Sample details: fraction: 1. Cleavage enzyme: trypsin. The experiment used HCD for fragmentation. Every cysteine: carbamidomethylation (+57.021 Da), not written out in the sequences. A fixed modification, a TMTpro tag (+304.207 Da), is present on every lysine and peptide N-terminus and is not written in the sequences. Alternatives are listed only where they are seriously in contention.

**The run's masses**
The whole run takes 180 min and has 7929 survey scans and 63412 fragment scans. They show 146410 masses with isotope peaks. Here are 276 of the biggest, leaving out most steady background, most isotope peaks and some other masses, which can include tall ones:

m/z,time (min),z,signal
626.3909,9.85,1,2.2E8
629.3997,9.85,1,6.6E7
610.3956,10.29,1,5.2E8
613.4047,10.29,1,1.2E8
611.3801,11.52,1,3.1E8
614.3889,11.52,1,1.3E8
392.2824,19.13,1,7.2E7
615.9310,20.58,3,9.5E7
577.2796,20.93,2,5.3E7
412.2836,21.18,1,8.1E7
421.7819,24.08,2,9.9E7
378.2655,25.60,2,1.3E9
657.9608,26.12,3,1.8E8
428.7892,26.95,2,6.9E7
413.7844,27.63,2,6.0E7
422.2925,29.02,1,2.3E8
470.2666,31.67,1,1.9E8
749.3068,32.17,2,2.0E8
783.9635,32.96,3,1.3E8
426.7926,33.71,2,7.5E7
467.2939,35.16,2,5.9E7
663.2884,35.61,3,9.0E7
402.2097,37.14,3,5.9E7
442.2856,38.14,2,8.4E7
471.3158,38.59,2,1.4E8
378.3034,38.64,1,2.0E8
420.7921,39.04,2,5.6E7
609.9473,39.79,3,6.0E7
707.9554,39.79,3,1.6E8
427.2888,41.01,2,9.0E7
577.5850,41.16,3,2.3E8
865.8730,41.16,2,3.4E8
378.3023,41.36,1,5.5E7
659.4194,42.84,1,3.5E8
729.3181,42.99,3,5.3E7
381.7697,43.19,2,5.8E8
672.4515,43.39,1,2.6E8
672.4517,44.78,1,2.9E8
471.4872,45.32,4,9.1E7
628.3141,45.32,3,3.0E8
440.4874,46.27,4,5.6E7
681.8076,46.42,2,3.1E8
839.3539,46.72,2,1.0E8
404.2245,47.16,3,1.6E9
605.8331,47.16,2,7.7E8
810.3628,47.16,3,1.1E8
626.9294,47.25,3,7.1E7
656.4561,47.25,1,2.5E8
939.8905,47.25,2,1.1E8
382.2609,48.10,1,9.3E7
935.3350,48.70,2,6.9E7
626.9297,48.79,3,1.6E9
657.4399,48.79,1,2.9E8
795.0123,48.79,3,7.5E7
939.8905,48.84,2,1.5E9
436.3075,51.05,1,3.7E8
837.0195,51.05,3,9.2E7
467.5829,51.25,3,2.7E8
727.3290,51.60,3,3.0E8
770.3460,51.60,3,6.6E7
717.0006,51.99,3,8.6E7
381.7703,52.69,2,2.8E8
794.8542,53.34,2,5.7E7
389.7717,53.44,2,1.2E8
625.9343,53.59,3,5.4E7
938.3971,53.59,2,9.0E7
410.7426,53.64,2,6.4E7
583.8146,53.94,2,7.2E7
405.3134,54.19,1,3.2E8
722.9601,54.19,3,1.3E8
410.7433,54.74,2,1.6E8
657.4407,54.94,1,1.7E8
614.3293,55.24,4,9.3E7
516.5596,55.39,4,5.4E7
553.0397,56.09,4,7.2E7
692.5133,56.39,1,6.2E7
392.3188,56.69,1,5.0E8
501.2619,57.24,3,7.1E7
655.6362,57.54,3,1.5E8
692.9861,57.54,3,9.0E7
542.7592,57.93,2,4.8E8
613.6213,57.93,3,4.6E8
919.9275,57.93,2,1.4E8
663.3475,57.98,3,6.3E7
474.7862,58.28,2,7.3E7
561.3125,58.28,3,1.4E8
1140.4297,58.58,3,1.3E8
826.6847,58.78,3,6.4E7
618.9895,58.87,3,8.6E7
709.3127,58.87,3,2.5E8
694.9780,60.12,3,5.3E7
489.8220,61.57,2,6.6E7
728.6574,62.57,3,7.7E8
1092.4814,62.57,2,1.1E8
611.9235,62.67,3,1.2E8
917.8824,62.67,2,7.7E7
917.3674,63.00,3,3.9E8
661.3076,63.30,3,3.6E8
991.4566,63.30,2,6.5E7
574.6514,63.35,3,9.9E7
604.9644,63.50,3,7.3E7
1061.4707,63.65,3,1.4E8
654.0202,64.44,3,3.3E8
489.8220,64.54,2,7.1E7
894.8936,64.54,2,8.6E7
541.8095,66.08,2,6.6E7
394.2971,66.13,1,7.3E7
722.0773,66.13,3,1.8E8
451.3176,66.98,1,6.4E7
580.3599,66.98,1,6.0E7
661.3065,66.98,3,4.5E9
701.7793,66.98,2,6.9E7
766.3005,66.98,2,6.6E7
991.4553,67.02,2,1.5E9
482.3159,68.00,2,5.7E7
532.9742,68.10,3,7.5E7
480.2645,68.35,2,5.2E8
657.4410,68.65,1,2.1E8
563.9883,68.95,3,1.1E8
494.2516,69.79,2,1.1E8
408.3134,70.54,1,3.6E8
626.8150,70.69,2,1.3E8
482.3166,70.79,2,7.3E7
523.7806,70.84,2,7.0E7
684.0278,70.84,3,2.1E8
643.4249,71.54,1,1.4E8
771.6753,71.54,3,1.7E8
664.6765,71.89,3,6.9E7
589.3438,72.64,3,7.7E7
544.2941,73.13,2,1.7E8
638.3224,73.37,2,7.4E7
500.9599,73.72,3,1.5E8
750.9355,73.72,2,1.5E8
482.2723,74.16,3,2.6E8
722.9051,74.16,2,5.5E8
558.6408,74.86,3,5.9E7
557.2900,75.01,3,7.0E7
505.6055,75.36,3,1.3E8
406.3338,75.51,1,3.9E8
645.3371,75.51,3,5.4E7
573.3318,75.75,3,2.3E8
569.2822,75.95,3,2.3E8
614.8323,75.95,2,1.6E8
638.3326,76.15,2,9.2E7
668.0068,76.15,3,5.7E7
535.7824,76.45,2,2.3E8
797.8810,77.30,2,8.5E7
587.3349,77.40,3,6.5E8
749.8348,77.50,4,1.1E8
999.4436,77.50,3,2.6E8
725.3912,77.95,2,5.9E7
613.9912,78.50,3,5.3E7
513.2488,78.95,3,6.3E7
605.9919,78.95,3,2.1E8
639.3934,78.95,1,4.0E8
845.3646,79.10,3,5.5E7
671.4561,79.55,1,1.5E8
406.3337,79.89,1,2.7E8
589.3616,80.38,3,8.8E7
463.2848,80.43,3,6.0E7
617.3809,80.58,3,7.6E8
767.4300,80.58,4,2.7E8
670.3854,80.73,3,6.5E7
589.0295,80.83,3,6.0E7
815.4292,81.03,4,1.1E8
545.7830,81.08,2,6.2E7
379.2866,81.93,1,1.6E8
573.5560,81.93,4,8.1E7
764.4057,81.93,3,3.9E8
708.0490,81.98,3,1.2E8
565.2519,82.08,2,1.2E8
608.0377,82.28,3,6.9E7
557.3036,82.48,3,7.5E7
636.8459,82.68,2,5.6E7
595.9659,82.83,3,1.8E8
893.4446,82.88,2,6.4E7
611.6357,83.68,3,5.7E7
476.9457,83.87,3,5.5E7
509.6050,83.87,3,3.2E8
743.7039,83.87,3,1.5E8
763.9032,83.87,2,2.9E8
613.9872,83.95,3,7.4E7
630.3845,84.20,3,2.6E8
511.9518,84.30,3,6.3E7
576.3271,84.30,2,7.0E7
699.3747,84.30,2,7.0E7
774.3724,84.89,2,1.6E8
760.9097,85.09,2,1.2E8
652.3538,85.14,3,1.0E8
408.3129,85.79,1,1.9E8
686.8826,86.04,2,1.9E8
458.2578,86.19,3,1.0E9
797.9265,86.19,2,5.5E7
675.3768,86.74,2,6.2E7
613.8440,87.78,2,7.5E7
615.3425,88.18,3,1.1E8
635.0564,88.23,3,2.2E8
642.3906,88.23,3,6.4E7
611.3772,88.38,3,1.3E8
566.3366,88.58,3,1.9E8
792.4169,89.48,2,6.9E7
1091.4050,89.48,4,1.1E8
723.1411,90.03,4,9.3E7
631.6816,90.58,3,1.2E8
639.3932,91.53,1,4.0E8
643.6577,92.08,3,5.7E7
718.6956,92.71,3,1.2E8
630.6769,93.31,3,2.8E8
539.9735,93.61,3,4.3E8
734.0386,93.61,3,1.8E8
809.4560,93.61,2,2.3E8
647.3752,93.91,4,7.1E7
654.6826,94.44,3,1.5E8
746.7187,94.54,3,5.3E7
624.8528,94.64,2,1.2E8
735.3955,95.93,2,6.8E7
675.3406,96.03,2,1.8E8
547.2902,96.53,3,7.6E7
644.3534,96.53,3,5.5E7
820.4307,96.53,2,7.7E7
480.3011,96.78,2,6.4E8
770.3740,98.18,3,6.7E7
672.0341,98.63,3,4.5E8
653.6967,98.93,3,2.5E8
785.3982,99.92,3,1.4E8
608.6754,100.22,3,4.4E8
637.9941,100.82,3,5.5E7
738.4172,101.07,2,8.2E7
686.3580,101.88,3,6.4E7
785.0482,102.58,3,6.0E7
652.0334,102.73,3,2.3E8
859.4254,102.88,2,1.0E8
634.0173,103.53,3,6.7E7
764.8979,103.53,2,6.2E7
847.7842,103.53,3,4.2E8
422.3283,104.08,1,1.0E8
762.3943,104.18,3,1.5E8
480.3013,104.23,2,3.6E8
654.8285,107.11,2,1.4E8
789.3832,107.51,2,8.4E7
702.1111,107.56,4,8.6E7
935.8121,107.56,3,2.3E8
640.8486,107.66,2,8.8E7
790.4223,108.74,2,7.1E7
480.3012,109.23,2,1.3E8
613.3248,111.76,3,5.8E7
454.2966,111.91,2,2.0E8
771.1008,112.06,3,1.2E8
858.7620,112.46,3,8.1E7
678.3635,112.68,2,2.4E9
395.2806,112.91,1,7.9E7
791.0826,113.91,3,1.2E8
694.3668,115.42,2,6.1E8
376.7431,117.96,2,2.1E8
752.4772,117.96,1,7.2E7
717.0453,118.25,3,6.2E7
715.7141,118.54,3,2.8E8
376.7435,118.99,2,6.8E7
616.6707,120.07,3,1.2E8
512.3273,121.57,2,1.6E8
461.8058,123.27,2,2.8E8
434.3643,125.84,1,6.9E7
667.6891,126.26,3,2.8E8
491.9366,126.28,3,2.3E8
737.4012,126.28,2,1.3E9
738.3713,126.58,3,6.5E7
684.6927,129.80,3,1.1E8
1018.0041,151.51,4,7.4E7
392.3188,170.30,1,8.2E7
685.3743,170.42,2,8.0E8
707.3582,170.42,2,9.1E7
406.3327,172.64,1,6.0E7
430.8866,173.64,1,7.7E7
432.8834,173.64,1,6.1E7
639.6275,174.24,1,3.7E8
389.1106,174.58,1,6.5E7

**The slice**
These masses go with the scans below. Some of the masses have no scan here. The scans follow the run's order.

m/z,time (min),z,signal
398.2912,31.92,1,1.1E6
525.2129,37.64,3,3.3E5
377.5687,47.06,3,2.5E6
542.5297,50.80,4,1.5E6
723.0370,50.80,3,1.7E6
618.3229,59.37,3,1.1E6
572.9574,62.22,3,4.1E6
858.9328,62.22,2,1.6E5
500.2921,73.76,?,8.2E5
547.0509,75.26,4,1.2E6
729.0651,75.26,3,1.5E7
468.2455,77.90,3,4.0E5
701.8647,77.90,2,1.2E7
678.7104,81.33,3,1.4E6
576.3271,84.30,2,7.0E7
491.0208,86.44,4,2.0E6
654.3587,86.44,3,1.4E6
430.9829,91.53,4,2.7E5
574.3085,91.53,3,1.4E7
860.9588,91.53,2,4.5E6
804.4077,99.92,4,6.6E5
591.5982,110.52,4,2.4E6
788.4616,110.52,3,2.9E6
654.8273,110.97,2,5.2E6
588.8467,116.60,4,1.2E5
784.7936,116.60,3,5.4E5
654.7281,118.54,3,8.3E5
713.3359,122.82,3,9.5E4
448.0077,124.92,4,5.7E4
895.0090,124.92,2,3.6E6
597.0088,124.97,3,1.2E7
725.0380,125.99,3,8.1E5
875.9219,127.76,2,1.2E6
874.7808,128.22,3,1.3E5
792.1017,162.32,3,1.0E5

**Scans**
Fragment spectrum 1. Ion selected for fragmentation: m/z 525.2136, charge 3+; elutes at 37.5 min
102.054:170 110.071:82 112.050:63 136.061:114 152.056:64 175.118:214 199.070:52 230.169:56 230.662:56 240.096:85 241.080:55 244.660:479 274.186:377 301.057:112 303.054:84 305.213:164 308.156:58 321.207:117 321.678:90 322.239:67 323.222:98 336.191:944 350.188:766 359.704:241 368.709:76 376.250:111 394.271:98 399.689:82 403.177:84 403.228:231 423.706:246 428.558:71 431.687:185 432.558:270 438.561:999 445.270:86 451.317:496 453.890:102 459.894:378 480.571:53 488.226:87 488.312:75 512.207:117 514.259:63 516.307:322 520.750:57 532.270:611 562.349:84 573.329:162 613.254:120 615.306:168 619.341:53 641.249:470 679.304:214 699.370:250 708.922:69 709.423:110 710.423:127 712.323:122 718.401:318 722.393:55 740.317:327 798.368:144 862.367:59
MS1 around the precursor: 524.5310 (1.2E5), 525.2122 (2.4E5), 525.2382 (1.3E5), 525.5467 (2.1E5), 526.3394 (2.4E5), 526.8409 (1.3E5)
Best hit: AS[Phospho]AGS[Phospho]GM[Oxidation]EEVR
Conf.: 0.98
Lower-ranked matches: none
Assigned peaks:
| m/z | ion |
|---|---|
| 175.118 | y1 |
| 274.186 | y2 |
| 403.228 | y3 |
| 532.270 | y4 |
| 679.304 | y5 |
| 376.250 | b1 |
| 514.259 | y4-H2O |
| 615.306 | y5-CH4SO |
| 403.177 | y7-H3PO4²⁺ |
| 862.367 | y8-H3PO4 |
| 431.687 | y8-H3PO4²⁺ |
| 445.270 | b2-H3PO4 |
| 516.307 | b3-H3PO4 |
| 573.329 | b4-H3PO4 |
| 102.054 | E immonium |
| 305.213 | whole tag |

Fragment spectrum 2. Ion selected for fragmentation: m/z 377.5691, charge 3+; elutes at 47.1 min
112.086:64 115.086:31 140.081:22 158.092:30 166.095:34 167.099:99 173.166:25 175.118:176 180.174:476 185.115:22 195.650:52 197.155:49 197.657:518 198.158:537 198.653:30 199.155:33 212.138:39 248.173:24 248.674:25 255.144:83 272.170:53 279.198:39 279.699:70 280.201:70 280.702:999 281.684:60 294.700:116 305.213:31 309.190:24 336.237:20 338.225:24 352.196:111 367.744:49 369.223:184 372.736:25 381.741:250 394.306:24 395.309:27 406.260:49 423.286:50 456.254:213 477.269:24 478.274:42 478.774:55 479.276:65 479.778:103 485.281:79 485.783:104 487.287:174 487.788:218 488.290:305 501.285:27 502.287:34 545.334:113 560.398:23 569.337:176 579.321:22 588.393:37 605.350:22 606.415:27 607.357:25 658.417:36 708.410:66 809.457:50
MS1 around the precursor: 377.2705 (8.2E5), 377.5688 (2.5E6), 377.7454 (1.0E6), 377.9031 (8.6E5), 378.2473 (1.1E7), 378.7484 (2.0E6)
Best hit: TRLSPPR
Conf.: 0.99
Lower-ranked matches: none
Assigned peaks:
| m/z | ion |
|---|---|
| 175.118 | y1 |
| 272.170 | y2 |
| 369.223 | y3 |
| 185.115 | y3²⁺ |
| 456.254 | y4 |
| 569.337 | y5 |
| 406.260 | b1 |
| 281.684 | b2²⁺ |
| 338.225 | b3²⁺ |
| 381.741 | b4²⁺ |
| 158.092 | y1-NH3 |
| 255.144 | y2-NH3 |
| 352.196 | y3-NH3 |
| 708.410 | y6-NH3 |
| 545.334 | b2-NH3 |
| 658.417 | b3-NH3 |
| 372.736 | b4-H2O²⁺ |
| 112.086 | R-NH3 immonium |
| 305.213 | whole tag |

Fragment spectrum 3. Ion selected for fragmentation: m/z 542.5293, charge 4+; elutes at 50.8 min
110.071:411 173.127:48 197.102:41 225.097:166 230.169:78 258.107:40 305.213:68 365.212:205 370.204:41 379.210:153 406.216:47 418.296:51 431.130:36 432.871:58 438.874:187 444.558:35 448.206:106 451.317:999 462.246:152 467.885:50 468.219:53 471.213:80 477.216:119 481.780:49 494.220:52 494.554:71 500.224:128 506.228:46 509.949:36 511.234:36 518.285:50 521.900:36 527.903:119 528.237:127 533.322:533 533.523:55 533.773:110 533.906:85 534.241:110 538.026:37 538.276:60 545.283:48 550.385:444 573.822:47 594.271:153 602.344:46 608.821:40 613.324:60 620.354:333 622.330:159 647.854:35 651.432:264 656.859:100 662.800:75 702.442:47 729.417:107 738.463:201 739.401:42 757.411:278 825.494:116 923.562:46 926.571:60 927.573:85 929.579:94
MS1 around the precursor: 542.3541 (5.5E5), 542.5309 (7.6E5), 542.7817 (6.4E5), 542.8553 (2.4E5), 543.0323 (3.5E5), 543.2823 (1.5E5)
Best hit: IDSHPS[Phospho]PSHSSTVK
Conf.: 0.99
Lower-ranked matches: none
Assigned peaks:
| m/z | ion |
|---|---|
| 451.317 | y1 |
| 550.385 | y2 |
| 651.432 | y3 |
| 738.463 | y4 |
| 825.494 | y5 |
| 481.780 | y6²⁺ |
| 573.822 | y8²⁺ |
| 418.296 | b1 |
| 533.322 | b2 |
| 620.354 | b3 |
| 757.411 | b4 |
| 379.210 | b4²⁺ |
| 511.234 | b6²⁺ |
| 448.206 | b9³⁺ |
| 477.216 | b10³⁺ |
| 506.228 | b11³⁺ |
| 656.859 | y10-H3PO4²⁺ |
| 602.344 | b3-H2O |
| 739.401 | b4-H2O |
| 370.204 | b4-H2O²⁺ |
| 462.246 | b6-H3PO4²⁺ |
| 594.271 | b8-H2O²⁺ |
| 662.800 | b9-H2O²⁺ |
| 729.417 | a4 |
| 538.026 | p-H2O⁴⁺ |
| 538.276 | p-NH3⁴⁺ |
| 197.102 | int. SH-CO |
| 225.097 | int. SH |
| 110.071 | H immonium |
| 305.213 | whole tag |

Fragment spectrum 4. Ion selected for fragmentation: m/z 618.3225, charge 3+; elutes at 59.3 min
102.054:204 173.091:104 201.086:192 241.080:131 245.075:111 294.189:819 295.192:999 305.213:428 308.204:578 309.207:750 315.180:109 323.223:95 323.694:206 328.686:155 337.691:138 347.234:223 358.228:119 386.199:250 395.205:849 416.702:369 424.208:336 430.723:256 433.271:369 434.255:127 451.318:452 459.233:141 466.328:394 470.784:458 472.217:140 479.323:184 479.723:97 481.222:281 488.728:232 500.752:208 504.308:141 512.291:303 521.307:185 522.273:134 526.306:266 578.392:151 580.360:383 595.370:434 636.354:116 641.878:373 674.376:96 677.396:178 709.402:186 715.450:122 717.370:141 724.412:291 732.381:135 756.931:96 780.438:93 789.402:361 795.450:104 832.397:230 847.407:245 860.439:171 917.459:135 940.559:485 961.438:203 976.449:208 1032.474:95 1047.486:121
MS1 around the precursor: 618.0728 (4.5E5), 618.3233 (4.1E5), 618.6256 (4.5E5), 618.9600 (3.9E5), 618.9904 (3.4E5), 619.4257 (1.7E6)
Best hit: QIY[Phospho]AGDVDVGK
Conf.: 0.40
Lower-ranked matches: none
Assigned peaks:
| m/z | ion |
|---|---|
| 451.318 | y1 |
| 433.271 | b1 |
| 789.402 | b3 |
| 860.439 | b4 |
| 917.459 | b5 |
| 1032.474 | b6 |

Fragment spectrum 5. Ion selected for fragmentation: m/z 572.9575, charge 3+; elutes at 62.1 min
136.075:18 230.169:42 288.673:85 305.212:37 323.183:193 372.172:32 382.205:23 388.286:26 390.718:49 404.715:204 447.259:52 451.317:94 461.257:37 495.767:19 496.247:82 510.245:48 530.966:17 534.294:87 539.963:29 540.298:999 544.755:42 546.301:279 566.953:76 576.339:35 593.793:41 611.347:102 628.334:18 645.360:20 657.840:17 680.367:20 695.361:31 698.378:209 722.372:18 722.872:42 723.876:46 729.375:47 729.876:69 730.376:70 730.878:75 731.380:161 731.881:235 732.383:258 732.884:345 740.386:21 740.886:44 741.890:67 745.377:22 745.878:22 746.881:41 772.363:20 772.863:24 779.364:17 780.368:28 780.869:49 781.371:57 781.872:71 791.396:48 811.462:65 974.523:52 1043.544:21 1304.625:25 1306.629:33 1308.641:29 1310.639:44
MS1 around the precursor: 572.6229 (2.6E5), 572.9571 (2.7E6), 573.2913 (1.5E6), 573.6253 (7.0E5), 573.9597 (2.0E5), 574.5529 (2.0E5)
Best hit: RDS[Phospho]YLSCK
Conf.: 0.99
Lower-ranked matches: none
Assigned peaks:
| m/z | ion |
|---|---|
| 451.317 | y1 |
| 611.347 | y2 |
| 698.378 | y3 |
| 811.462 | y4 |
| 974.523 | y5 |
| 576.339 | b2 |
| 288.673 | b2²⁺ |
| 372.172 | b3²⁺ |
| 510.245 | b5²⁺ |
| 680.367 | y3-H2O |
| 1043.544 | y6-H3PO4 |
| 645.360 | b3-H3PO4 |
| 323.183 | b3-H3PO4²⁺ |
| 404.715 | b4-H3PO4²⁺ |
| 461.257 | b5-H3PO4²⁺ |
| 544.755 | b6-H2O²⁺ |
| 540.298 | p-H3PO4³⁺ |
| 566.953 | p-H2O³⁺ |
| 136.075 | Y immonium |
| 305.212 | whole tag |

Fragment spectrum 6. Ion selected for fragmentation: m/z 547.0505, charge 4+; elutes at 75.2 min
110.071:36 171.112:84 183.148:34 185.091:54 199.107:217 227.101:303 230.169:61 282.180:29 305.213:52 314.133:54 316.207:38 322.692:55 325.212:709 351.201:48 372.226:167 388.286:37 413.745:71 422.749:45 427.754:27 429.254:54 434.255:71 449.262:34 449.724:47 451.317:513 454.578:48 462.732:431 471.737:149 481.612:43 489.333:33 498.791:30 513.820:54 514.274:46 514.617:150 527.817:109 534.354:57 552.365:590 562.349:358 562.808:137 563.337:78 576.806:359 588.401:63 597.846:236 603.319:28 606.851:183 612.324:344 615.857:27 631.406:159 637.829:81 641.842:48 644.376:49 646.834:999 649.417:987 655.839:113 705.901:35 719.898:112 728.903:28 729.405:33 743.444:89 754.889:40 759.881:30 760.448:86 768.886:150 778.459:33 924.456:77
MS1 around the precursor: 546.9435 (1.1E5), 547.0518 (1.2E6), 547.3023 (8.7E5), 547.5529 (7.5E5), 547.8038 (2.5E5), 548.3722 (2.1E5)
Best hit: RNS[Phospho]VTPLASPEPTK
Conf.: 0.95
Lower-ranked matches: none
Assigned peaks:
| m/z | ion |
|---|---|
| 451.317 | y1 |
| 552.365 | y2 |
| 649.417 | y3 |
| 325.212 | y3²⁺ |
| 778.459 | y4 |
| 471.737 | b5²⁺ |
| 576.806 | b7²⁺ |
| 612.324 | b8²⁺ |
| 655.839 | b9²⁺ |
| 768.886 | b11²⁺ |
| 534.354 | y2-H2O |
| 631.406 | y3-H2O |
| 316.207 | y3-H2O²⁺ |
| 760.448 | y4-H2O |
| 429.254 | y5-H2O²⁺ |
| 644.376 | b3-H3PO4 |
| 322.692 | b3-H3PO4²⁺ |
| 743.444 | b4-H3PO4 |
| 372.226 | b4-H3PO4²⁺ |
| 924.456 | b5-H2O |
| 422.749 | b5-H3PO4²⁺ |
| 462.732 | b5-H2O²⁺ |
| 527.817 | b7-H3PO4²⁺ |
| 563.337 | b8-H3PO4²⁺ |
| 603.319 | b8-H2O²⁺ |
| 606.851 | b9-H3PO4²⁺ |
| 646.834 | b9-H2O²⁺ |
| 719.898 | b11-H3PO4²⁺ |
| 759.881 | b11-H2O²⁺ |
| 171.112 | int. TP-CO |
| 185.091 | int. SP |
| 199.107 | int. TP |
| 227.101 | int. PE |
| 282.180 | int. PLA |
| 314.133 | int. SPE |
| 305.213 | whole tag |

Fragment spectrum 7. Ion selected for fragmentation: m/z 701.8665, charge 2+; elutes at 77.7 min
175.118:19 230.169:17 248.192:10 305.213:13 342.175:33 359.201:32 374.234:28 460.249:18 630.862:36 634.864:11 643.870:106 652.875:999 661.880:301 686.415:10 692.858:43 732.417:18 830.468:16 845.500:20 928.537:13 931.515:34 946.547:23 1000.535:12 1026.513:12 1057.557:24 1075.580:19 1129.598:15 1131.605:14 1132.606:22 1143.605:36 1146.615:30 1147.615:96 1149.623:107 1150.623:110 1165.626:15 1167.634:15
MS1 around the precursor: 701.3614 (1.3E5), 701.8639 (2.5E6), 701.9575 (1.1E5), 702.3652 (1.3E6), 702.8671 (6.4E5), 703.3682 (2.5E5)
Best hit: S[Phospho]TGSLLTPSR
Conf.: 0.95
Lower-ranked matches: none
Assigned peaks:
| m/z | ion |
|---|---|
| 175.118 | y1 |
| 359.201 | y3 |
| 460.249 | y4 |
| 686.415 | y6 |
| 830.468 | y8 |
| 931.515 | y9 |
| 342.175 | y3-NH3 |
| 732.417 | b5-H3PO4 |
| 845.500 | b6-H3PO4 |
| 946.547 | b7-H3PO4 |
| 1026.513 | b7-H2O |
| 652.875 | p-H3PO4²⁺ |
| 692.858 | p-H2O²⁺ |
| 305.213 | whole tag |

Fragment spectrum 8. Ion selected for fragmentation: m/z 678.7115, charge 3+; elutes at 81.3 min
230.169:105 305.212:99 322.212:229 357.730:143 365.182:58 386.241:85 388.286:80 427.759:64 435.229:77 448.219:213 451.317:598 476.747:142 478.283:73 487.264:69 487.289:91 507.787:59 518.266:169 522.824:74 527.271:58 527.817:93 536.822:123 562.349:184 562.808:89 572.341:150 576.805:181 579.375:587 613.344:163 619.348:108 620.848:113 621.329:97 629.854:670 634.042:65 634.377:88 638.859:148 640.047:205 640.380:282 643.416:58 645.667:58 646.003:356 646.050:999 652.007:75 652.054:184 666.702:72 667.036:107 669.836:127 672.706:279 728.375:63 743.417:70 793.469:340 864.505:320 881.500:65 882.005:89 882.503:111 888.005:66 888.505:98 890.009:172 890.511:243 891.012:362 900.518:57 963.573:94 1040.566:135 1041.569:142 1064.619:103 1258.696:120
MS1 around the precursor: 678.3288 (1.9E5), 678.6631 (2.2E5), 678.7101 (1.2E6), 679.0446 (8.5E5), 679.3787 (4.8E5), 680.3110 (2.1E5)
Best hit: RLS[Phospho]AGTTVADVQK
Conf.: 0.98
Lower-ranked matches: none
Assigned peaks:
| m/z | ion |
|---|---|
| 451.317 | y1 |
| 579.375 | y2 |
| 793.469 | y4 |
| 864.505 | y5 |
| 963.573 | y6 |
| 1064.619 | y7 |
| 435.229 | b5²⁺ |
| 621.329 | b9²⁺ |
| 728.375 | b11²⁺ |
| 562.349 | y2-NH3 |
| 638.859 | y10-NH3²⁺ |
| 643.416 | b3-H3PO4 |
| 322.212 | b3-H3PO4²⁺ |
| 357.730 | b4-H3PO4²⁺ |
| 386.241 | b5-H3PO4²⁺ |
| 476.747 | b6-H2O²⁺ |
| 487.289 | b7-H3PO4²⁺ |
| 527.271 | b7-H2O²⁺ |
| 536.822 | b8-H3PO4²⁺ |
| 576.805 | b8-H2O²⁺ |
| 572.341 | b9-H3PO4²⁺ |
| 1258.696 | b10-H3PO4 |
| 629.854 | b10-H3PO4²⁺ |
| 669.836 | b10-H2O²⁺ |
| 743.417 | b12-H3PO4²⁺ |
| 646.050 | p-H3PO4³⁺ |
| 672.706 | p-H2O³⁺ |
| 305.212 | whole tag |

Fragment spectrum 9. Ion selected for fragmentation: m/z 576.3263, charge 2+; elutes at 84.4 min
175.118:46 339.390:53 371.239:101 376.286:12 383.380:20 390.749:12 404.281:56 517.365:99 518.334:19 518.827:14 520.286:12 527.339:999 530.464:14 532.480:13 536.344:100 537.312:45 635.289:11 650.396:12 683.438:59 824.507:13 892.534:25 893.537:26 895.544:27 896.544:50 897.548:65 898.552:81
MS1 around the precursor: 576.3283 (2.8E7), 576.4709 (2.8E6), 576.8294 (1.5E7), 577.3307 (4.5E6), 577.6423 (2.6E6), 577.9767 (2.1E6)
Best hit: VIPS[Phospho]PVR
Conf.: 0.95
Lower-ranked matches: none
Assigned peaks:
| m/z | ion |
|---|---|
| 175.118 | y1 |
| 371.239 | y3 |
| 635.289 | y5 |
| 404.281 | b1 |
| 517.365 | b2 |
| 537.312 | y5-H3PO4 |
| 650.396 | y6-H3PO4 |
| 683.438 | b4-H3PO4 |
| 376.286 | a1 |
| 527.339 | p-H3PO4²⁺ |

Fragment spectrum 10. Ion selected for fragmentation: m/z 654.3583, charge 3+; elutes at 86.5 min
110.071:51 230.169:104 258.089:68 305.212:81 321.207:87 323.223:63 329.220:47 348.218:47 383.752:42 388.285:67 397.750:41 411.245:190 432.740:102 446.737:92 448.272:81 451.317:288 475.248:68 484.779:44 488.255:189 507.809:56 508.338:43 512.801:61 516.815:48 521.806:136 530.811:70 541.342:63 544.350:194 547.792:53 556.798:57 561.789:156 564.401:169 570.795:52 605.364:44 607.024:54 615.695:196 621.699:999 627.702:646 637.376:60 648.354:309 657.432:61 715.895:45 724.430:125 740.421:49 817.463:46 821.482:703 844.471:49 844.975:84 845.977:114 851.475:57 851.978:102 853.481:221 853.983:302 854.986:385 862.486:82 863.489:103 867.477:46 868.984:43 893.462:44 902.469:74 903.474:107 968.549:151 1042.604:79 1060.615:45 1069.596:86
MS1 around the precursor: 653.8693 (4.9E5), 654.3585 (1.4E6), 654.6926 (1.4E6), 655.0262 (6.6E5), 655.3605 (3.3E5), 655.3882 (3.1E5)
Best hit: RT[Phospho]IHTFPCLK
Conf.: 0.98
Lower-ranked matches: none
Assigned peaks:
| m/z | ion |
|---|---|
| 451.317 | y1 |
| 564.401 | y2 |
| 724.430 | y3 |
| 821.482 | y4 |
| 411.245 | y4²⁺ |
| 968.549 | y5 |
| 484.779 | y5²⁺ |
| 1069.596 | y6 |
| 446.737 | b4²⁺ |
| 570.795 | b6²⁺ |
| 544.350 | b2-H3PO4 |
| 657.432 | b3-H3PO4 |
| 329.220 | b3-H3PO4²⁺ |
| 397.750 | b4-H3PO4²⁺ |
| 448.272 | b5-H3PO4²⁺ |
| 488.255 | b5-H2O²⁺ |
| 1042.604 | b6-H3PO4 |
| 521.806 | b6-H3PO4²⁺ |
| 561.789 | b6-H2O²⁺ |
| 621.699 | p-H3PO4³⁺ |
| 648.354 | p-H2O³⁺ |
| 258.089 | int. PC |
| 110.071 | H immonium |
| 305.212 | whole tag |

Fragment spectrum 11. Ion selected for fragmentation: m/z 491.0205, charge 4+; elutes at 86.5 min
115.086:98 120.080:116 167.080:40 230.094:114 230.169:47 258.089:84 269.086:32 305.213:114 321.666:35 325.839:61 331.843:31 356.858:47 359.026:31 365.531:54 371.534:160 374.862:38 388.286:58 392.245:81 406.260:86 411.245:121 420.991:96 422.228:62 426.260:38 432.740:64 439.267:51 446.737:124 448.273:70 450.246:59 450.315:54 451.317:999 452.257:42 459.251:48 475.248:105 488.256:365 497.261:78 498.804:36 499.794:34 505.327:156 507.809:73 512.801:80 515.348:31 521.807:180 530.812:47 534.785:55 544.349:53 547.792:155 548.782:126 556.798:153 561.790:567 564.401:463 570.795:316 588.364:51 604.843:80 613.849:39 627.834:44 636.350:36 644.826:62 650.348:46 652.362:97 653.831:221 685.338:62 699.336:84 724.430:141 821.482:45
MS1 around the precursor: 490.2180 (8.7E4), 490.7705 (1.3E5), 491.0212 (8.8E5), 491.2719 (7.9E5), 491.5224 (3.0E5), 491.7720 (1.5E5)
The same neutral mass as scan 10, at another charge and at about the same time. The peaks in common include that scan's b4²⁺, b6²⁺, y1, y2, y3, y4 and y4²⁺.
Best hit: RT[Phospho]IHTFPCLK
Conf.: 0.98
Lower-ranked matches: none
Assigned peaks:
| m/z | ion |
|---|---|
| 451.317 | y1 |
| 564.401 | y2 |
| 724.430 | y3 |
| 821.482 | y4 |
| 411.245 | y4²⁺ |
| 321.666 | b2²⁺ |
| 446.737 | b4²⁺ |
| 497.261 | b5²⁺ |
| 331.843 | b5³⁺ |
| 570.795 | b6²⁺ |
| 699.336 | b8²⁺ |
| 544.349 | b2-H3PO4 |
| 448.273 | b5-H3PO4²⁺ |
| 488.256 | b5-H2O²⁺ |
| 521.807 | b6-H3PO4²⁺ |
| 561.790 | b6-H2O²⁺ |
| 650.348 | b8-H3PO4²⁺ |
| 230.094 | int. PC-CO |
| 258.089 | int. PC |
| 120.080 | F immonium |
| 305.213 | whole tag |

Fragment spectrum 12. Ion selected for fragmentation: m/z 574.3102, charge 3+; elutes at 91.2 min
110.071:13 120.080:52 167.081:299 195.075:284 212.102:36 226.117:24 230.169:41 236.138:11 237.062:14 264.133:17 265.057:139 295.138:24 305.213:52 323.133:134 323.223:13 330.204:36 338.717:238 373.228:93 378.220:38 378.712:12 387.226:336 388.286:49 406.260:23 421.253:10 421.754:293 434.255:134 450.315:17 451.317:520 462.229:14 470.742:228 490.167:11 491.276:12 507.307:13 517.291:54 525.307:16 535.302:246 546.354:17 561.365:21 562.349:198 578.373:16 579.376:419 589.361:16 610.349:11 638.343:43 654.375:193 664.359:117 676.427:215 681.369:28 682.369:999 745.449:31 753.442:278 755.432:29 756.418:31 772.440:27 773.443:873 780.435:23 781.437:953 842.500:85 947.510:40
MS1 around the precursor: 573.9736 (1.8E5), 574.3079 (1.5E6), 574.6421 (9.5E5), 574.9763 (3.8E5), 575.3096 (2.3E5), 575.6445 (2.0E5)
Best hit: ETFVPS[Phospho]PQK
Conf.: 0.99
Lower-ranked matches: none
Assigned peaks:
| m/z | ion |
|---|---|
| 451.317 | y1 |
| 579.376 | y2 |
| 676.427 | y3 |
| 338.717 | y3²⁺ |
| 470.742 | y5²⁺ |
| 434.255 | b1 |
| 535.302 | b2 |
| 682.369 | b3 |
| 781.437 | b4 |
| 561.365 | y2-H2O |
| 562.349 | y2-NH3 |
| 330.204 | y3-NH3²⁺ |
| 745.449 | y4-H3PO4 |
| 373.228 | y4-H3PO4²⁺ |
| 842.500 | y5-H3PO4 |
| 421.754 | y5-H3PO4²⁺ |
| 462.229 | y5-NH3²⁺ |
| 517.291 | b2-H2O |
| 664.359 | b3-H2O |
| 947.510 | b6-H3PO4 |
| 406.260 | a1 |
| 507.307 | a2 |
| 654.375 | a3 |
| 753.442 | a4 |
| 226.117 | int. PQ |
| 237.062 | int. PS[Phospho]-CO |
| 265.057 | int. PS[Phospho] |
| 490.167 | int. PS[Phospho]PQ |
| 120.080 | F immonium |
| 305.213 | whole tag |

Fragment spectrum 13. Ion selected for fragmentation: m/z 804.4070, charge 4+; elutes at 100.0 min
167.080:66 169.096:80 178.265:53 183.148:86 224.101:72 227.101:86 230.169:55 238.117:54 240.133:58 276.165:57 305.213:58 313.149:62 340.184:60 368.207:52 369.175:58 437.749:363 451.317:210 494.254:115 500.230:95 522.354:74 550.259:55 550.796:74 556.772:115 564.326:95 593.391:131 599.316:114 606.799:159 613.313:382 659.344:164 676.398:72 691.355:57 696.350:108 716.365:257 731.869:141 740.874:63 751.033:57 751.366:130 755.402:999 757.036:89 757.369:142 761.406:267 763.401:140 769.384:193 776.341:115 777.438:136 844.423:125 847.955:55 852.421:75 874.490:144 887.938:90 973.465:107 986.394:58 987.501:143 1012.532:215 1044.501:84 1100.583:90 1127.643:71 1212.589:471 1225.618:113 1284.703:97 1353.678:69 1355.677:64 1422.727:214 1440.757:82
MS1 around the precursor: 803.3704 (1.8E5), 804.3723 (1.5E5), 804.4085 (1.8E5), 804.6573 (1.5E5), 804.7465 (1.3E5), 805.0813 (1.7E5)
Best hit: RQS[Phospho]AGDLLPSAGPSAPLPAAEQGPGGTTAR
Conf.: 0.55
Lower-ranked matches: none
Assigned peaks:
| m/z | ion |
|---|---|
| 659.344 | y7 |
| 716.365 | y8 |
| 844.423 | y9 |
| 973.465 | y10 |
| 1044.501 | y11 |
| 1212.589 | y13 |
| 606.799 | y13²⁺ |
| 1422.727 | y15 |
| 500.230 | b6²⁺ |
| 556.772 | b7²⁺ |
| 1225.618 | b8 |
| 613.313 | b8²⁺ |
| 740.874 | b11²⁺ |
| 769.384 | b12²⁺ |
| 1355.677 | b25²⁺ |
| 1127.643 | b8-H3PO4 |
| 564.326 | b8-H3PO4²⁺ |
| 696.350 | b10-H2O²⁺ |
| 731.869 | b11-H2O²⁺ |
| 852.421 | b14-H2O²⁺ |
| 847.955 | b15-H3PO4²⁺ |
| 887.938 | b15-H2O²⁺ |
| 240.133 | int. PAA |
| 313.149 | int. PSAG |
| 369.175 | int. PAAE |
| 305.213 | whole tag |

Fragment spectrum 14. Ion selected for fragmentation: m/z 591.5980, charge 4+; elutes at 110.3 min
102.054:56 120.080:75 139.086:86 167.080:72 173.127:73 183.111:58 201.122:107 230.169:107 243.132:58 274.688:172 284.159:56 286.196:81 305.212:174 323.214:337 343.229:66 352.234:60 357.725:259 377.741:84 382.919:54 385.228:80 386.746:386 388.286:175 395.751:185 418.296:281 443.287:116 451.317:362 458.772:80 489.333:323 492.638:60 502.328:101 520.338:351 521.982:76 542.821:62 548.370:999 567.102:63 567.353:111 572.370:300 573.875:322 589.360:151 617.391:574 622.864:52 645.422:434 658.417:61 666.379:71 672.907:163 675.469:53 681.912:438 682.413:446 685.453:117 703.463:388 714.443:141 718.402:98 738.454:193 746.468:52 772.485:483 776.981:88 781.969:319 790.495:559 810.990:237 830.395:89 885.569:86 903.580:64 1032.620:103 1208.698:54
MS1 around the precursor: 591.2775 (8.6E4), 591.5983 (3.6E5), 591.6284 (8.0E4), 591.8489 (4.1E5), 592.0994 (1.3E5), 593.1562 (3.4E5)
Best hit: IATISLESKS[Phospho]PPK
Conf.: 0.99
Lower-ranked matches: none
Assigned peaks:
| m/z | ion |
|---|---|
| 451.317 | y1 |
| 548.370 | y2 |
| 274.688 | y2²⁺ |
| 645.422 | y3 |
| 323.214 | y3²⁺ |
| 622.864 | y5²⁺ |
| 666.379 | y6²⁺ |
| 418.296 | b1 |
| 489.333 | b2 |
| 703.463 | b4 |
| 790.495 | b5 |
| 903.580 | b6 |
| 1032.620 | b7 |
| 714.443 | y4-H3PO4 |
| 357.725 | y4-H3PO4²⁺ |
| 573.875 | y5-H3PO4²⁺ |
| 617.391 | y6-H3PO4²⁺ |
| 681.912 | y7-H3PO4²⁺ |
| 738.454 | y8-H3PO4²⁺ |
| 781.969 | y9-H3PO4²⁺ |
| 572.370 | b3-H2O |
| 685.453 | b4-H2O |
| 772.485 | b5-H2O |
| 885.569 | b6-H2O |
| 810.990 | b10-H3PO4²⁺ |
| 675.469 | a4 |
| 567.102 | p-H3PO4⁴⁺ |
| 173.127 | int. IS-CO |
| 183.111 | int. IS-H2O |
| 201.122 | int. IS |
| 243.132 | int. LE |
| 502.328 | int. SK-H2O |
| 520.338 | int. SK |
| 102.054 | E immonium |
| 305.212 | whole tag |
| 567.353 | p-H3PO4⁴⁺ isotope |
| 682.413 | y7-H3PO4²⁺ isotope |

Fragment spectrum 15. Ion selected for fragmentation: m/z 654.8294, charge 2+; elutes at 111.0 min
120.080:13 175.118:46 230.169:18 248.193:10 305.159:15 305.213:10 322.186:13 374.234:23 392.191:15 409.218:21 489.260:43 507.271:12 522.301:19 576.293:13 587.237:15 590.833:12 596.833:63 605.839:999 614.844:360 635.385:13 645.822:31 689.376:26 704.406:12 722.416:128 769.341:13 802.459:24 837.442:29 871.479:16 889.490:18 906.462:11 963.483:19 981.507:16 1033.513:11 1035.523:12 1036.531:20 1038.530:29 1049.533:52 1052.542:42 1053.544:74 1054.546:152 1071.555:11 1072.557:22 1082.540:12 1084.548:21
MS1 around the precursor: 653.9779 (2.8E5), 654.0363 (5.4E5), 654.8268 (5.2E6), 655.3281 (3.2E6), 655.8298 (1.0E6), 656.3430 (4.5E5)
Best hit: S[Phospho]DSLLSFR
Conf.: 0.99
Lower-ranked matches: none
Assigned peaks:
| m/z | ion |
|---|---|
| 175.118 | y1 |
| 322.186 | y2 |
| 409.218 | y3 |
| 522.301 | y4 |
| 635.385 | y5 |
| 722.416 | y6 |
| 837.442 | y7 |
| 587.237 | b2 |
| 305.159 | y2-NH3 |
| 392.191 | y3-NH3 |
| 704.406 | y6-H2O |
| 489.260 | b2-H3PO4 |
| 576.293 | b3-H3PO4 |
| 689.376 | b4-H3PO4 |
| 769.341 | b4-H2O |
| 802.459 | b5-H3PO4 |
| 889.490 | b6-H3PO4 |
| 605.839 | p-H3PO4²⁺ |
| 645.822 | p-H2O²⁺ |
| 120.080 | F immonium |
| 305.213 | whole tag |

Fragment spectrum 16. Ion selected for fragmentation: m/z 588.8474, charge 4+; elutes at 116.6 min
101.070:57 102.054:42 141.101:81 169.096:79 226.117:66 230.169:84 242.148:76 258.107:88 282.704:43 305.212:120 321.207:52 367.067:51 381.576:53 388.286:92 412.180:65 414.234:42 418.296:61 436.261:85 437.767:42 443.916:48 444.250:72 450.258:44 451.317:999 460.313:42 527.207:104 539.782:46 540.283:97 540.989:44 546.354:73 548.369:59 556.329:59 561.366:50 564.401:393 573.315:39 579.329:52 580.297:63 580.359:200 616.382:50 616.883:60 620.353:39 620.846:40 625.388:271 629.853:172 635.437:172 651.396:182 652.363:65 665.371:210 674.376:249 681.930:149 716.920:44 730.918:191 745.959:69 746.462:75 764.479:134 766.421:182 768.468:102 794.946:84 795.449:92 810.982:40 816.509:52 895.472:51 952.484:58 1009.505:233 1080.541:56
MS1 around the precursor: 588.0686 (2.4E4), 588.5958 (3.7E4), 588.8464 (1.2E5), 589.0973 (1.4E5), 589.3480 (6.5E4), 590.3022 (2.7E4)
Best hit: KIS[Phospho]GTTALQEALK
Conf.: 0.85
Lower-ranked matches: KISGT[Phospho]TALQEALK (prob. 0.05)
These differ only in where the modification sits.
Assigned peaks (best match):
| m/z | ion |
|---|---|
| 451.317 | y1 |
| 564.401 | y2 |
| 282.704 | y2²⁺ |
| 635.437 | y3 |
| 764.479 | y4 |
| 674.376 | b7²⁺ |
| 730.918 | b8²⁺ |
| 794.946 | b9²⁺ |
| 746.462 | y4-H2O |
| 437.767 | y5-H2O²⁺ |
| 460.313 | b3-H3PO4²⁺ |
| 579.329 | b5-H2O²⁺ |
| 629.853 | b6-H2O²⁺ |
| 625.388 | b7-H3PO4²⁺ |
| 665.371 | b7-H2O²⁺ |
| 681.930 | b8-H3PO4²⁺ |
| 745.959 | b9-H3PO4²⁺ |
| 242.148 | int. LQ |
| 258.107 | int. QE |
| 414.234 | int. TALQ |
| 101.070 | Q immonium |
| 102.054 | E immonium |
| 305.212 | whole tag |
| 795.449 | b9²⁺ isotope |

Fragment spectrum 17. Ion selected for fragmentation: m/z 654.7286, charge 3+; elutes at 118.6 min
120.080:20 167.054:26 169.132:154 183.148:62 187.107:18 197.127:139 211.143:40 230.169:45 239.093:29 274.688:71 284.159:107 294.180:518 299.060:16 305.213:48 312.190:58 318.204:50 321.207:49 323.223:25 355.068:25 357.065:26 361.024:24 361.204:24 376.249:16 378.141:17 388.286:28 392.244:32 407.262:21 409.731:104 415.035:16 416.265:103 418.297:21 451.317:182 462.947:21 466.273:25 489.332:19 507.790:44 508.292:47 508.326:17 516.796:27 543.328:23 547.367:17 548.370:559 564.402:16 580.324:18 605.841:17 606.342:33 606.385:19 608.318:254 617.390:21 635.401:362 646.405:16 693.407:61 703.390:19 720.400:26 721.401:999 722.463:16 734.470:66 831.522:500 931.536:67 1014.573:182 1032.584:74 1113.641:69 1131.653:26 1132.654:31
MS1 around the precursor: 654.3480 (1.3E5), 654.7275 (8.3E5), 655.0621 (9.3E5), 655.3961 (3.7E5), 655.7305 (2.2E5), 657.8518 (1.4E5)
Best hit: SSELPLTVPVSPK
Conf.: 0.99
Lower-ranked matches: none
Assigned peaks:
| m/z | ion |
|---|---|
| 451.317 | y1 |
| 548.370 | y2 |
| 274.688 | y2²⁺ |
| 635.401 | y3 |
| 318.204 | y3²⁺ |
| 734.470 | y4 |
| 831.522 | y5 |
| 416.265 | y5²⁺ |
| 392.244 | b1 |
| 608.318 | b3 |
| 721.401 | b4 |
| 931.536 | b6 |
| 1032.584 | b7 |
| 1131.653 | b8 |
| 617.390 | y3-H2O |
| 407.262 | y5-H2O²⁺ |
| 703.390 | b4-H2O |
| 1014.573 | b7-H2O |
| 1113.641 | b8-H2O |
| 580.324 | a3 |
| 693.407 | a4 |
| 169.132 | int. VP-CO |
| 183.148 | int. LP-CO |
| 187.107 | int. VS |
| 197.127 | int. VP |
| 211.143 | int. LP |
| 284.159 | int. PVS |
| 294.180 | int. PLT-H2O |
| 312.190 | int. PLT |
| 305.213 | whole tag |
| 1132.654 | b8 isotope |

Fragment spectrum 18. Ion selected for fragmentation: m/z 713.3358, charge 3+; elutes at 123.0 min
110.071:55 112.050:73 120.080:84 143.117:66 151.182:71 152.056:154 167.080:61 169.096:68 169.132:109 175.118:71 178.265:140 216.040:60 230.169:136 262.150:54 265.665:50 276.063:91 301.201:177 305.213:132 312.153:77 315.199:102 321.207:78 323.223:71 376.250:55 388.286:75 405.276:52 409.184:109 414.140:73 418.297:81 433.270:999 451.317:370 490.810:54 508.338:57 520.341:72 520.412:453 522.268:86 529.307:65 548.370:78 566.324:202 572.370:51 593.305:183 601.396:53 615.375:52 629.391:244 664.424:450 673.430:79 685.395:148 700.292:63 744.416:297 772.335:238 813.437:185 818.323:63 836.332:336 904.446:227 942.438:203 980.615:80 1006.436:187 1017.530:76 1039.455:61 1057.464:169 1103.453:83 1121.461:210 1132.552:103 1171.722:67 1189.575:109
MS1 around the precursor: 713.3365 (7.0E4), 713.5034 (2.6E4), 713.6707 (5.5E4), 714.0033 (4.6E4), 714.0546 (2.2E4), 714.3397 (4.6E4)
Best hit: QPVDCLDGLY[Phospho]ALM[Oxidation]SR
Conf.: 0.99
Lower-ranked matches: none
Assigned peaks:
| m/z | ion |
|---|---|
| 175.118 | y1 |
| 262.150 | y2 |
| 409.184 | y3 |
| 522.268 | y4 |
| 593.305 | y5 |
| 836.332 | y6 |
| 1006.436 | y8 |
| 1121.461 | y9 |
| 433.270 | b1 |
| 629.391 | b3 |
| 744.416 | b4 |
| 904.446 | b5 |
| 1017.530 | b6 |
| 1132.552 | b7 |
| 1189.575 | b8 |
| 529.307 | y5-CH4SO |
| 772.335 | y6-CH4SO |
| 818.323 | y6-H2O |
| 942.438 | y8-CH4SO |
| 1057.464 | y9-CH4SO |
| 1103.453 | y9-H2O |
| 405.276 | a1 |
| 601.396 | a3 |
| 312.153 | int. PVD |
| 414.140 | int. GLY[Phospho] |
| 700.292 | int. PVDCLD |
| 216.040 | Y(ph) immonium |
| 305.213 | whole tag |

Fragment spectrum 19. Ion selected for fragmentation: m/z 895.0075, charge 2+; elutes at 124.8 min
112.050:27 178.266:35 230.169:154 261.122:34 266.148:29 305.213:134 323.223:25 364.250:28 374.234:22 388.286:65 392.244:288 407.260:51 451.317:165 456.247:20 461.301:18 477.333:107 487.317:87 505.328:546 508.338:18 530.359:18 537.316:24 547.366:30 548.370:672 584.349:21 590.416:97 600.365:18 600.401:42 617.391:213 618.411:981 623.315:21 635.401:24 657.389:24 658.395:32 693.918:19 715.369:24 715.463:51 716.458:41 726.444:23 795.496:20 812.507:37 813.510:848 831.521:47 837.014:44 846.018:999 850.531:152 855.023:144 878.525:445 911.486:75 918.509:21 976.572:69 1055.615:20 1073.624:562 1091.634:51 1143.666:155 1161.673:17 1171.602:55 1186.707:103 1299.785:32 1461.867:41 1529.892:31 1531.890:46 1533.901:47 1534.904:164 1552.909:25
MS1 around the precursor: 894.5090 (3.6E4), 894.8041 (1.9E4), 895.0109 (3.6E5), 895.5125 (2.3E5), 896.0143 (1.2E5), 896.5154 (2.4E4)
Best hit: SILPYPVS[Phospho]PK
Conf.: 0.99
Lower-ranked matches: none
Assigned peaks:
| m/z | ion |
|---|---|
| 451.317 | y1 |
| 548.370 | y2 |
| 715.369 | y3 |
| 911.486 | y5 |
| 456.247 | y5²⁺ |
| 1171.602 | y7 |
| 392.244 | b1 |
| 505.328 | b2 |
| 618.411 | b3 |
| 715.463 | b4 |
| 878.525 | b5 |
| 530.359 | y2-H2O |
| 617.391 | y3-H3PO4 |
| 716.458 | y4-H3PO4 |
| 813.510 | y5-H3PO4 |
| 407.260 | y5-H3PO4²⁺ |
| 976.572 | y6-H3PO4 |
| 1073.624 | y7-H3PO4 |
| 537.316 | y7-H3PO4²⁺ |
| 1186.707 | y8-H3PO4 |
| 1299.785 | y9-H3PO4 |
| 487.317 | b2-H2O |
| 600.401 | b3-H2O |
| 1143.666 | b8-H3PO4 |
| 364.250 | a1 |
| 477.333 | a2 |
| 590.416 | a3 |
| 850.531 | a5 |
| 846.018 | p-H3PO4²⁺ |
| 261.122 | int. PY |
| 305.213 | whole tag |

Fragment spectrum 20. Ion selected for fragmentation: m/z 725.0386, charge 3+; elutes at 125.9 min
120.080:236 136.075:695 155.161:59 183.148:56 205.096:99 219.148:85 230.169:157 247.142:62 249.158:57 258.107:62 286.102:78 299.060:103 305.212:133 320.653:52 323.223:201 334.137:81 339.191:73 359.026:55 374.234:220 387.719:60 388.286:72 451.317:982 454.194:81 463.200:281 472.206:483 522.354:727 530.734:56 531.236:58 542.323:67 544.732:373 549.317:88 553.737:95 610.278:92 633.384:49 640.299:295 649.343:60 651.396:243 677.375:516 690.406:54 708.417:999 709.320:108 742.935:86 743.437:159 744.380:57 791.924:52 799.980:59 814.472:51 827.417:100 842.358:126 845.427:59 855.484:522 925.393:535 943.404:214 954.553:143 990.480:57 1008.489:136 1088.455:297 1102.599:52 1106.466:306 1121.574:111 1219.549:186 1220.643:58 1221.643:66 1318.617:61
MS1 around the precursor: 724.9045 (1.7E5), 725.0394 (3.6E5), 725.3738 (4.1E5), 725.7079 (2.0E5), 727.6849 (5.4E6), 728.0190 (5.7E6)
Best hit: S[Phospho]PASDTYIVFGEAK
Conf.: 0.99
Lower-ranked matches: none
Assigned peaks:
| m/z | ion |
|---|---|
| 451.317 | y1 |
| 522.354 | y2 |
| 651.396 | y3 |
| 708.417 | y4 |
| 855.484 | y5 |
| 954.553 | y6 |
| 472.206 | b1 |
| 640.299 | b3 |
| 842.358 | b5 |
| 943.404 | b6 |
| 1106.466 | b7 |
| 1219.549 | b8 |
| 1318.617 | b9 |
| 633.384 | y3-H2O |
| 690.406 | y4-H2O |
| 542.323 | b3-H3PO4 |
| 709.320 | b4-H2O |
| 744.380 | b5-H3PO4 |
| 845.427 | b6-H3PO4 |
| 925.393 | b6-H2O |
| 1008.489 | b7-H3PO4 |
| 1088.455 | b7-H2O |
| 1121.574 | b8-H3PO4 |
| 1220.643 | b9-H3PO4 |
| 205.096 | int. FG |
| 219.148 | int. VF-CO |
| 247.142 | int. VF |
| 258.107 | int. GEA |
| 334.137 | int. FGE |
| 120.080 | F immonium |
| 136.075 | Y immonium |
| 305.212 | whole tag |
| 1221.643 | b9-H3PO4 isotope |

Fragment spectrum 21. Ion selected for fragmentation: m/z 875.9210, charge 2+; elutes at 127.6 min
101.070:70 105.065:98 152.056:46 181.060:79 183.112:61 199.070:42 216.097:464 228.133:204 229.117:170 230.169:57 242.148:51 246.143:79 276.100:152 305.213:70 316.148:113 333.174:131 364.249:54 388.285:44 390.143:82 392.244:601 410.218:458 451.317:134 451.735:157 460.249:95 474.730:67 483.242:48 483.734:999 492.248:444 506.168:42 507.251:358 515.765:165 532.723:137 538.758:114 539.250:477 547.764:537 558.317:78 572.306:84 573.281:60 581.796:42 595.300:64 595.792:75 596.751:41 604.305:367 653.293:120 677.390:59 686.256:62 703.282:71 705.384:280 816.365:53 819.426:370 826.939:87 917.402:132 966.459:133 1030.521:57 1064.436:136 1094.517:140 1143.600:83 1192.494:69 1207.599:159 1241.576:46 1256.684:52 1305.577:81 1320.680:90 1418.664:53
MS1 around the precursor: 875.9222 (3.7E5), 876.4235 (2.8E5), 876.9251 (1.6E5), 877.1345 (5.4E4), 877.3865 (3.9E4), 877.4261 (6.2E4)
Best hit: SPS[Phospho]FNM[Oxidation]QLISQV
Conf.: 0.95
Lower-ranked matches: none
Assigned peaks:
| m/z | ion |
|---|---|
| 246.143 | y2 |
| 333.174 | y3 |
| 392.244 | b1 |
| 917.402 | b5 |
| 1064.436 | b6 |
| 1192.494 | b7 |
| 1305.577 | b8 |
| 1418.664 | b9 |
| 228.133 | y2-H2O |
| 229.117 | y2-NH3 |
| 316.148 | y3-NH3 |
| 558.317 | b3-H3PO4 |
| 705.384 | b4-H3PO4 |
| 819.426 | b5-H3PO4 |
| 966.459 | b6-H3PO4 |
| 1094.517 | b7-H3PO4 |
| 1207.599 | b8-H3PO4 |
| 1241.576 | b8-CH4SO |
| 1320.680 | b9-H3PO4 |
| 364.249 | a1 |
| 390.143 | int. NM[Oxidation]Q |
| 101.070 | Q immonium |
| 305.213 | whole tag |

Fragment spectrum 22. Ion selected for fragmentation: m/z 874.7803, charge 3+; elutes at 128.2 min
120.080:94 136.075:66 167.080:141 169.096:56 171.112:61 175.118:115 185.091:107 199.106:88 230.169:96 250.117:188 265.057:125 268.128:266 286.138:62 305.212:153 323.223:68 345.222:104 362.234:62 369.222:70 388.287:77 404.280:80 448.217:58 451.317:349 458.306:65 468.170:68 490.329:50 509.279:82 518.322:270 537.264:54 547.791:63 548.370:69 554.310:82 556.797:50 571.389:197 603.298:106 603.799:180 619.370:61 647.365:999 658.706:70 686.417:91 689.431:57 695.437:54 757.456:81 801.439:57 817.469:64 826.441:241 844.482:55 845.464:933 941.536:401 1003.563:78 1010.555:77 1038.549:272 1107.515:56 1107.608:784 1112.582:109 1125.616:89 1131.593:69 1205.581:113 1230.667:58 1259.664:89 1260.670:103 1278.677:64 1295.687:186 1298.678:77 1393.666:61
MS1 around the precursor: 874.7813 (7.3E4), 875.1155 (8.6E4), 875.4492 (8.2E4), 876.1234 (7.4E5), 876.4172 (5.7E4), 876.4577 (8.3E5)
Best hit: GGVEPTPSTVSTPS[Phospho]PSADLLGLR
Conf.: 0.99
Lower-ranked matches: none
Assigned peaks:
| m/z | ion |
|---|---|
| 175.118 | y1 |
| 345.222 | y3 |
| 458.306 | y4 |
| 571.389 | y5 |
| 686.417 | y6 |
| 757.456 | y7 |
| 844.482 | y8 |
| 941.536 | y9 |
| 1205.581 | y11 |
| 603.298 | y11²⁺ |
| 1393.666 | y13 |
| 362.234 | b1 |
| 518.322 | b3 |
| 647.365 | b4 |
| 845.464 | b6 |
| 1010.555 | y10-H3PO4 |
| 1107.608 | y11-H3PO4 |
| 554.310 | y11-H3PO4²⁺ |
| 1295.687 | y13-H3PO4 |
| 1112.582 | b9-H2O |
| 1298.678 | b11-H2O |
| 490.329 | a3 |
| 619.370 | a4 |
| 817.469 | a6 |
| 167.080 | int. PS-H2O |
| 171.112 | int. LG |
| 185.091 | int. PS |
| 199.106 | int. PT |
| 265.057 | int. PS[Phospho] |
| 268.128 | int. GVE-H2O |
| 286.138 | int. GVE |
| 305.212 | whole tag |

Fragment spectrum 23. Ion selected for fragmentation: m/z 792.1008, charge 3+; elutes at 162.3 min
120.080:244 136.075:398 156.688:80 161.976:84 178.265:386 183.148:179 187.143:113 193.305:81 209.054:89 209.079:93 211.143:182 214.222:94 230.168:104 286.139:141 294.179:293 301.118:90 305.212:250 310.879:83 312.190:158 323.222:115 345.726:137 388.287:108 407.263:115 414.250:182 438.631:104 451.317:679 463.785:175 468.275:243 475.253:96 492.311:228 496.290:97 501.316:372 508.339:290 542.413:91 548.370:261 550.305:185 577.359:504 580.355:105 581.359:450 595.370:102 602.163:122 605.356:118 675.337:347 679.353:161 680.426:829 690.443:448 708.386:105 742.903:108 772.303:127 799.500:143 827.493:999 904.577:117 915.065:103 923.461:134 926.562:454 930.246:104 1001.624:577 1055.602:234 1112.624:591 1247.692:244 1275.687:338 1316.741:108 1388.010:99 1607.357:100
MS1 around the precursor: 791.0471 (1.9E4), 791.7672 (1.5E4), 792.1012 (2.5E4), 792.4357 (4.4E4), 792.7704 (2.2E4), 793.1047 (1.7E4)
Best hit: YIVFVEGYPLTIS[Phospho]GK
Conf.: 0.99
Lower-ranked matches: none
Assigned peaks:
| m/z | ion |
|---|---|
| 451.317 | y1 |
| 508.339 | y2 |
| 675.337 | y3 |
| 550.305 | y7²⁺ |
| 468.275 | b1 |
| 581.359 | b2 |
| 680.426 | b3 |
| 827.493 | b4 |
| 926.562 | b5 |
| 1055.602 | b6 |
| 1112.624 | b7 |
| 1275.687 | b8 |
| 577.359 | y3-H3PO4 |
| 690.443 | y4-H3PO4 |
| 345.726 | y4-H3PO4²⁺ |
| 904.577 | y6-H3PO4 |
| 1001.624 | y7-H3PO4 |
| 501.316 | y7-H3PO4²⁺ |
| 799.500 | a4 |
| 1247.692 | a8 |
| 183.148 | int. PL-CO |
| 211.143 | int. PL |
| 286.139 | int. VEG |
| 294.179 | int. PLT-H2O |
| 312.190 | int. PLT |
| 475.253 | int. VFVE |
| 120.080 | F immonium |
| 136.075 | Y immonium |
| 305.212 | whole tag |

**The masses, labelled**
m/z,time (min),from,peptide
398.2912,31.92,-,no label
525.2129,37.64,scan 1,AS[Phospho]AGS[Phospho]GM[Oxidation]EEVR
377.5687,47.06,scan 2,TRLSPPR
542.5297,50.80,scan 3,IDSHPS[Phospho]PSHSSTVK
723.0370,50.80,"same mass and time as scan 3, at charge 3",IDSHPS[Phospho]PSHSSTVK
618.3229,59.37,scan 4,QIY[Phospho]AGDVDVGK (only a guess)
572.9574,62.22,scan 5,RDS[Phospho]YLSCK
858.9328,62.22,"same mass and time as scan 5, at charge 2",RDS[Phospho]YLSCK
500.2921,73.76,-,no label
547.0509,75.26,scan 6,RNS[Phospho]VTPLASPEPTK
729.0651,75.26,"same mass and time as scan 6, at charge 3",RNS[Phospho]VTPLASPEPTK
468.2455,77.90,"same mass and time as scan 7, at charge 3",S[Phospho]TGSLLTPSR
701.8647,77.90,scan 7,S[Phospho]TGSLLTPSR
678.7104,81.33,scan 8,RLS[Phospho]AGTTVADVQK
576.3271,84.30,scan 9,VIPS[Phospho]PVR
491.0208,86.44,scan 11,RT[Phospho]IHTFPCLK
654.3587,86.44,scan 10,RT[Phospho]IHTFPCLK
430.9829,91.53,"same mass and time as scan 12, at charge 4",ETFVPS[Phospho]PQK
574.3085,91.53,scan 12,ETFVPS[Phospho]PQK
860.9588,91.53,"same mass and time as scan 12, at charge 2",ETFVPS[Phospho]PQK
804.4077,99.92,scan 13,RQS[Phospho]AGDLLPSAGPSAPLPAAEQGPGGTTAR (uncertain)
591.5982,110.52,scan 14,IATISLESKS[Phospho]PPK
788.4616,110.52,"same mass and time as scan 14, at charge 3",IATISLESKS[Phospho]PPK
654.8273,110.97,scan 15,S[Phospho]DSLLSFR
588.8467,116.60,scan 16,KIS[Phospho]GTTALQEALK (site uncertain)
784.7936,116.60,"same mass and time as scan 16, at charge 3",KIS[Phospho]GTTALQEALK (site uncertain)
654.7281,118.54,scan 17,SSELPLTVPVSPK
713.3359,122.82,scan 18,QPVDCLDGLY[Phospho]ALM[Oxidation]SR
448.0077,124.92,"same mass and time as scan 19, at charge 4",SILPYPVS[Phospho]PK
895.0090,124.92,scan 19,SILPYPVS[Phospho]PK
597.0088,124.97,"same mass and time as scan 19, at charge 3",SILPYPVS[Phospho]PK
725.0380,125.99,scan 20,S[Phospho]PASDTYIVFGEAK
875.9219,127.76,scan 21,SPS[Phospho]FNM[Oxidation]QLISQV
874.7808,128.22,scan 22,GGVEPTPSTVSTPS[Phospho]PSADLLGLR
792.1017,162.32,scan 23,YIVFVEGYPLTIS[Phospho]GK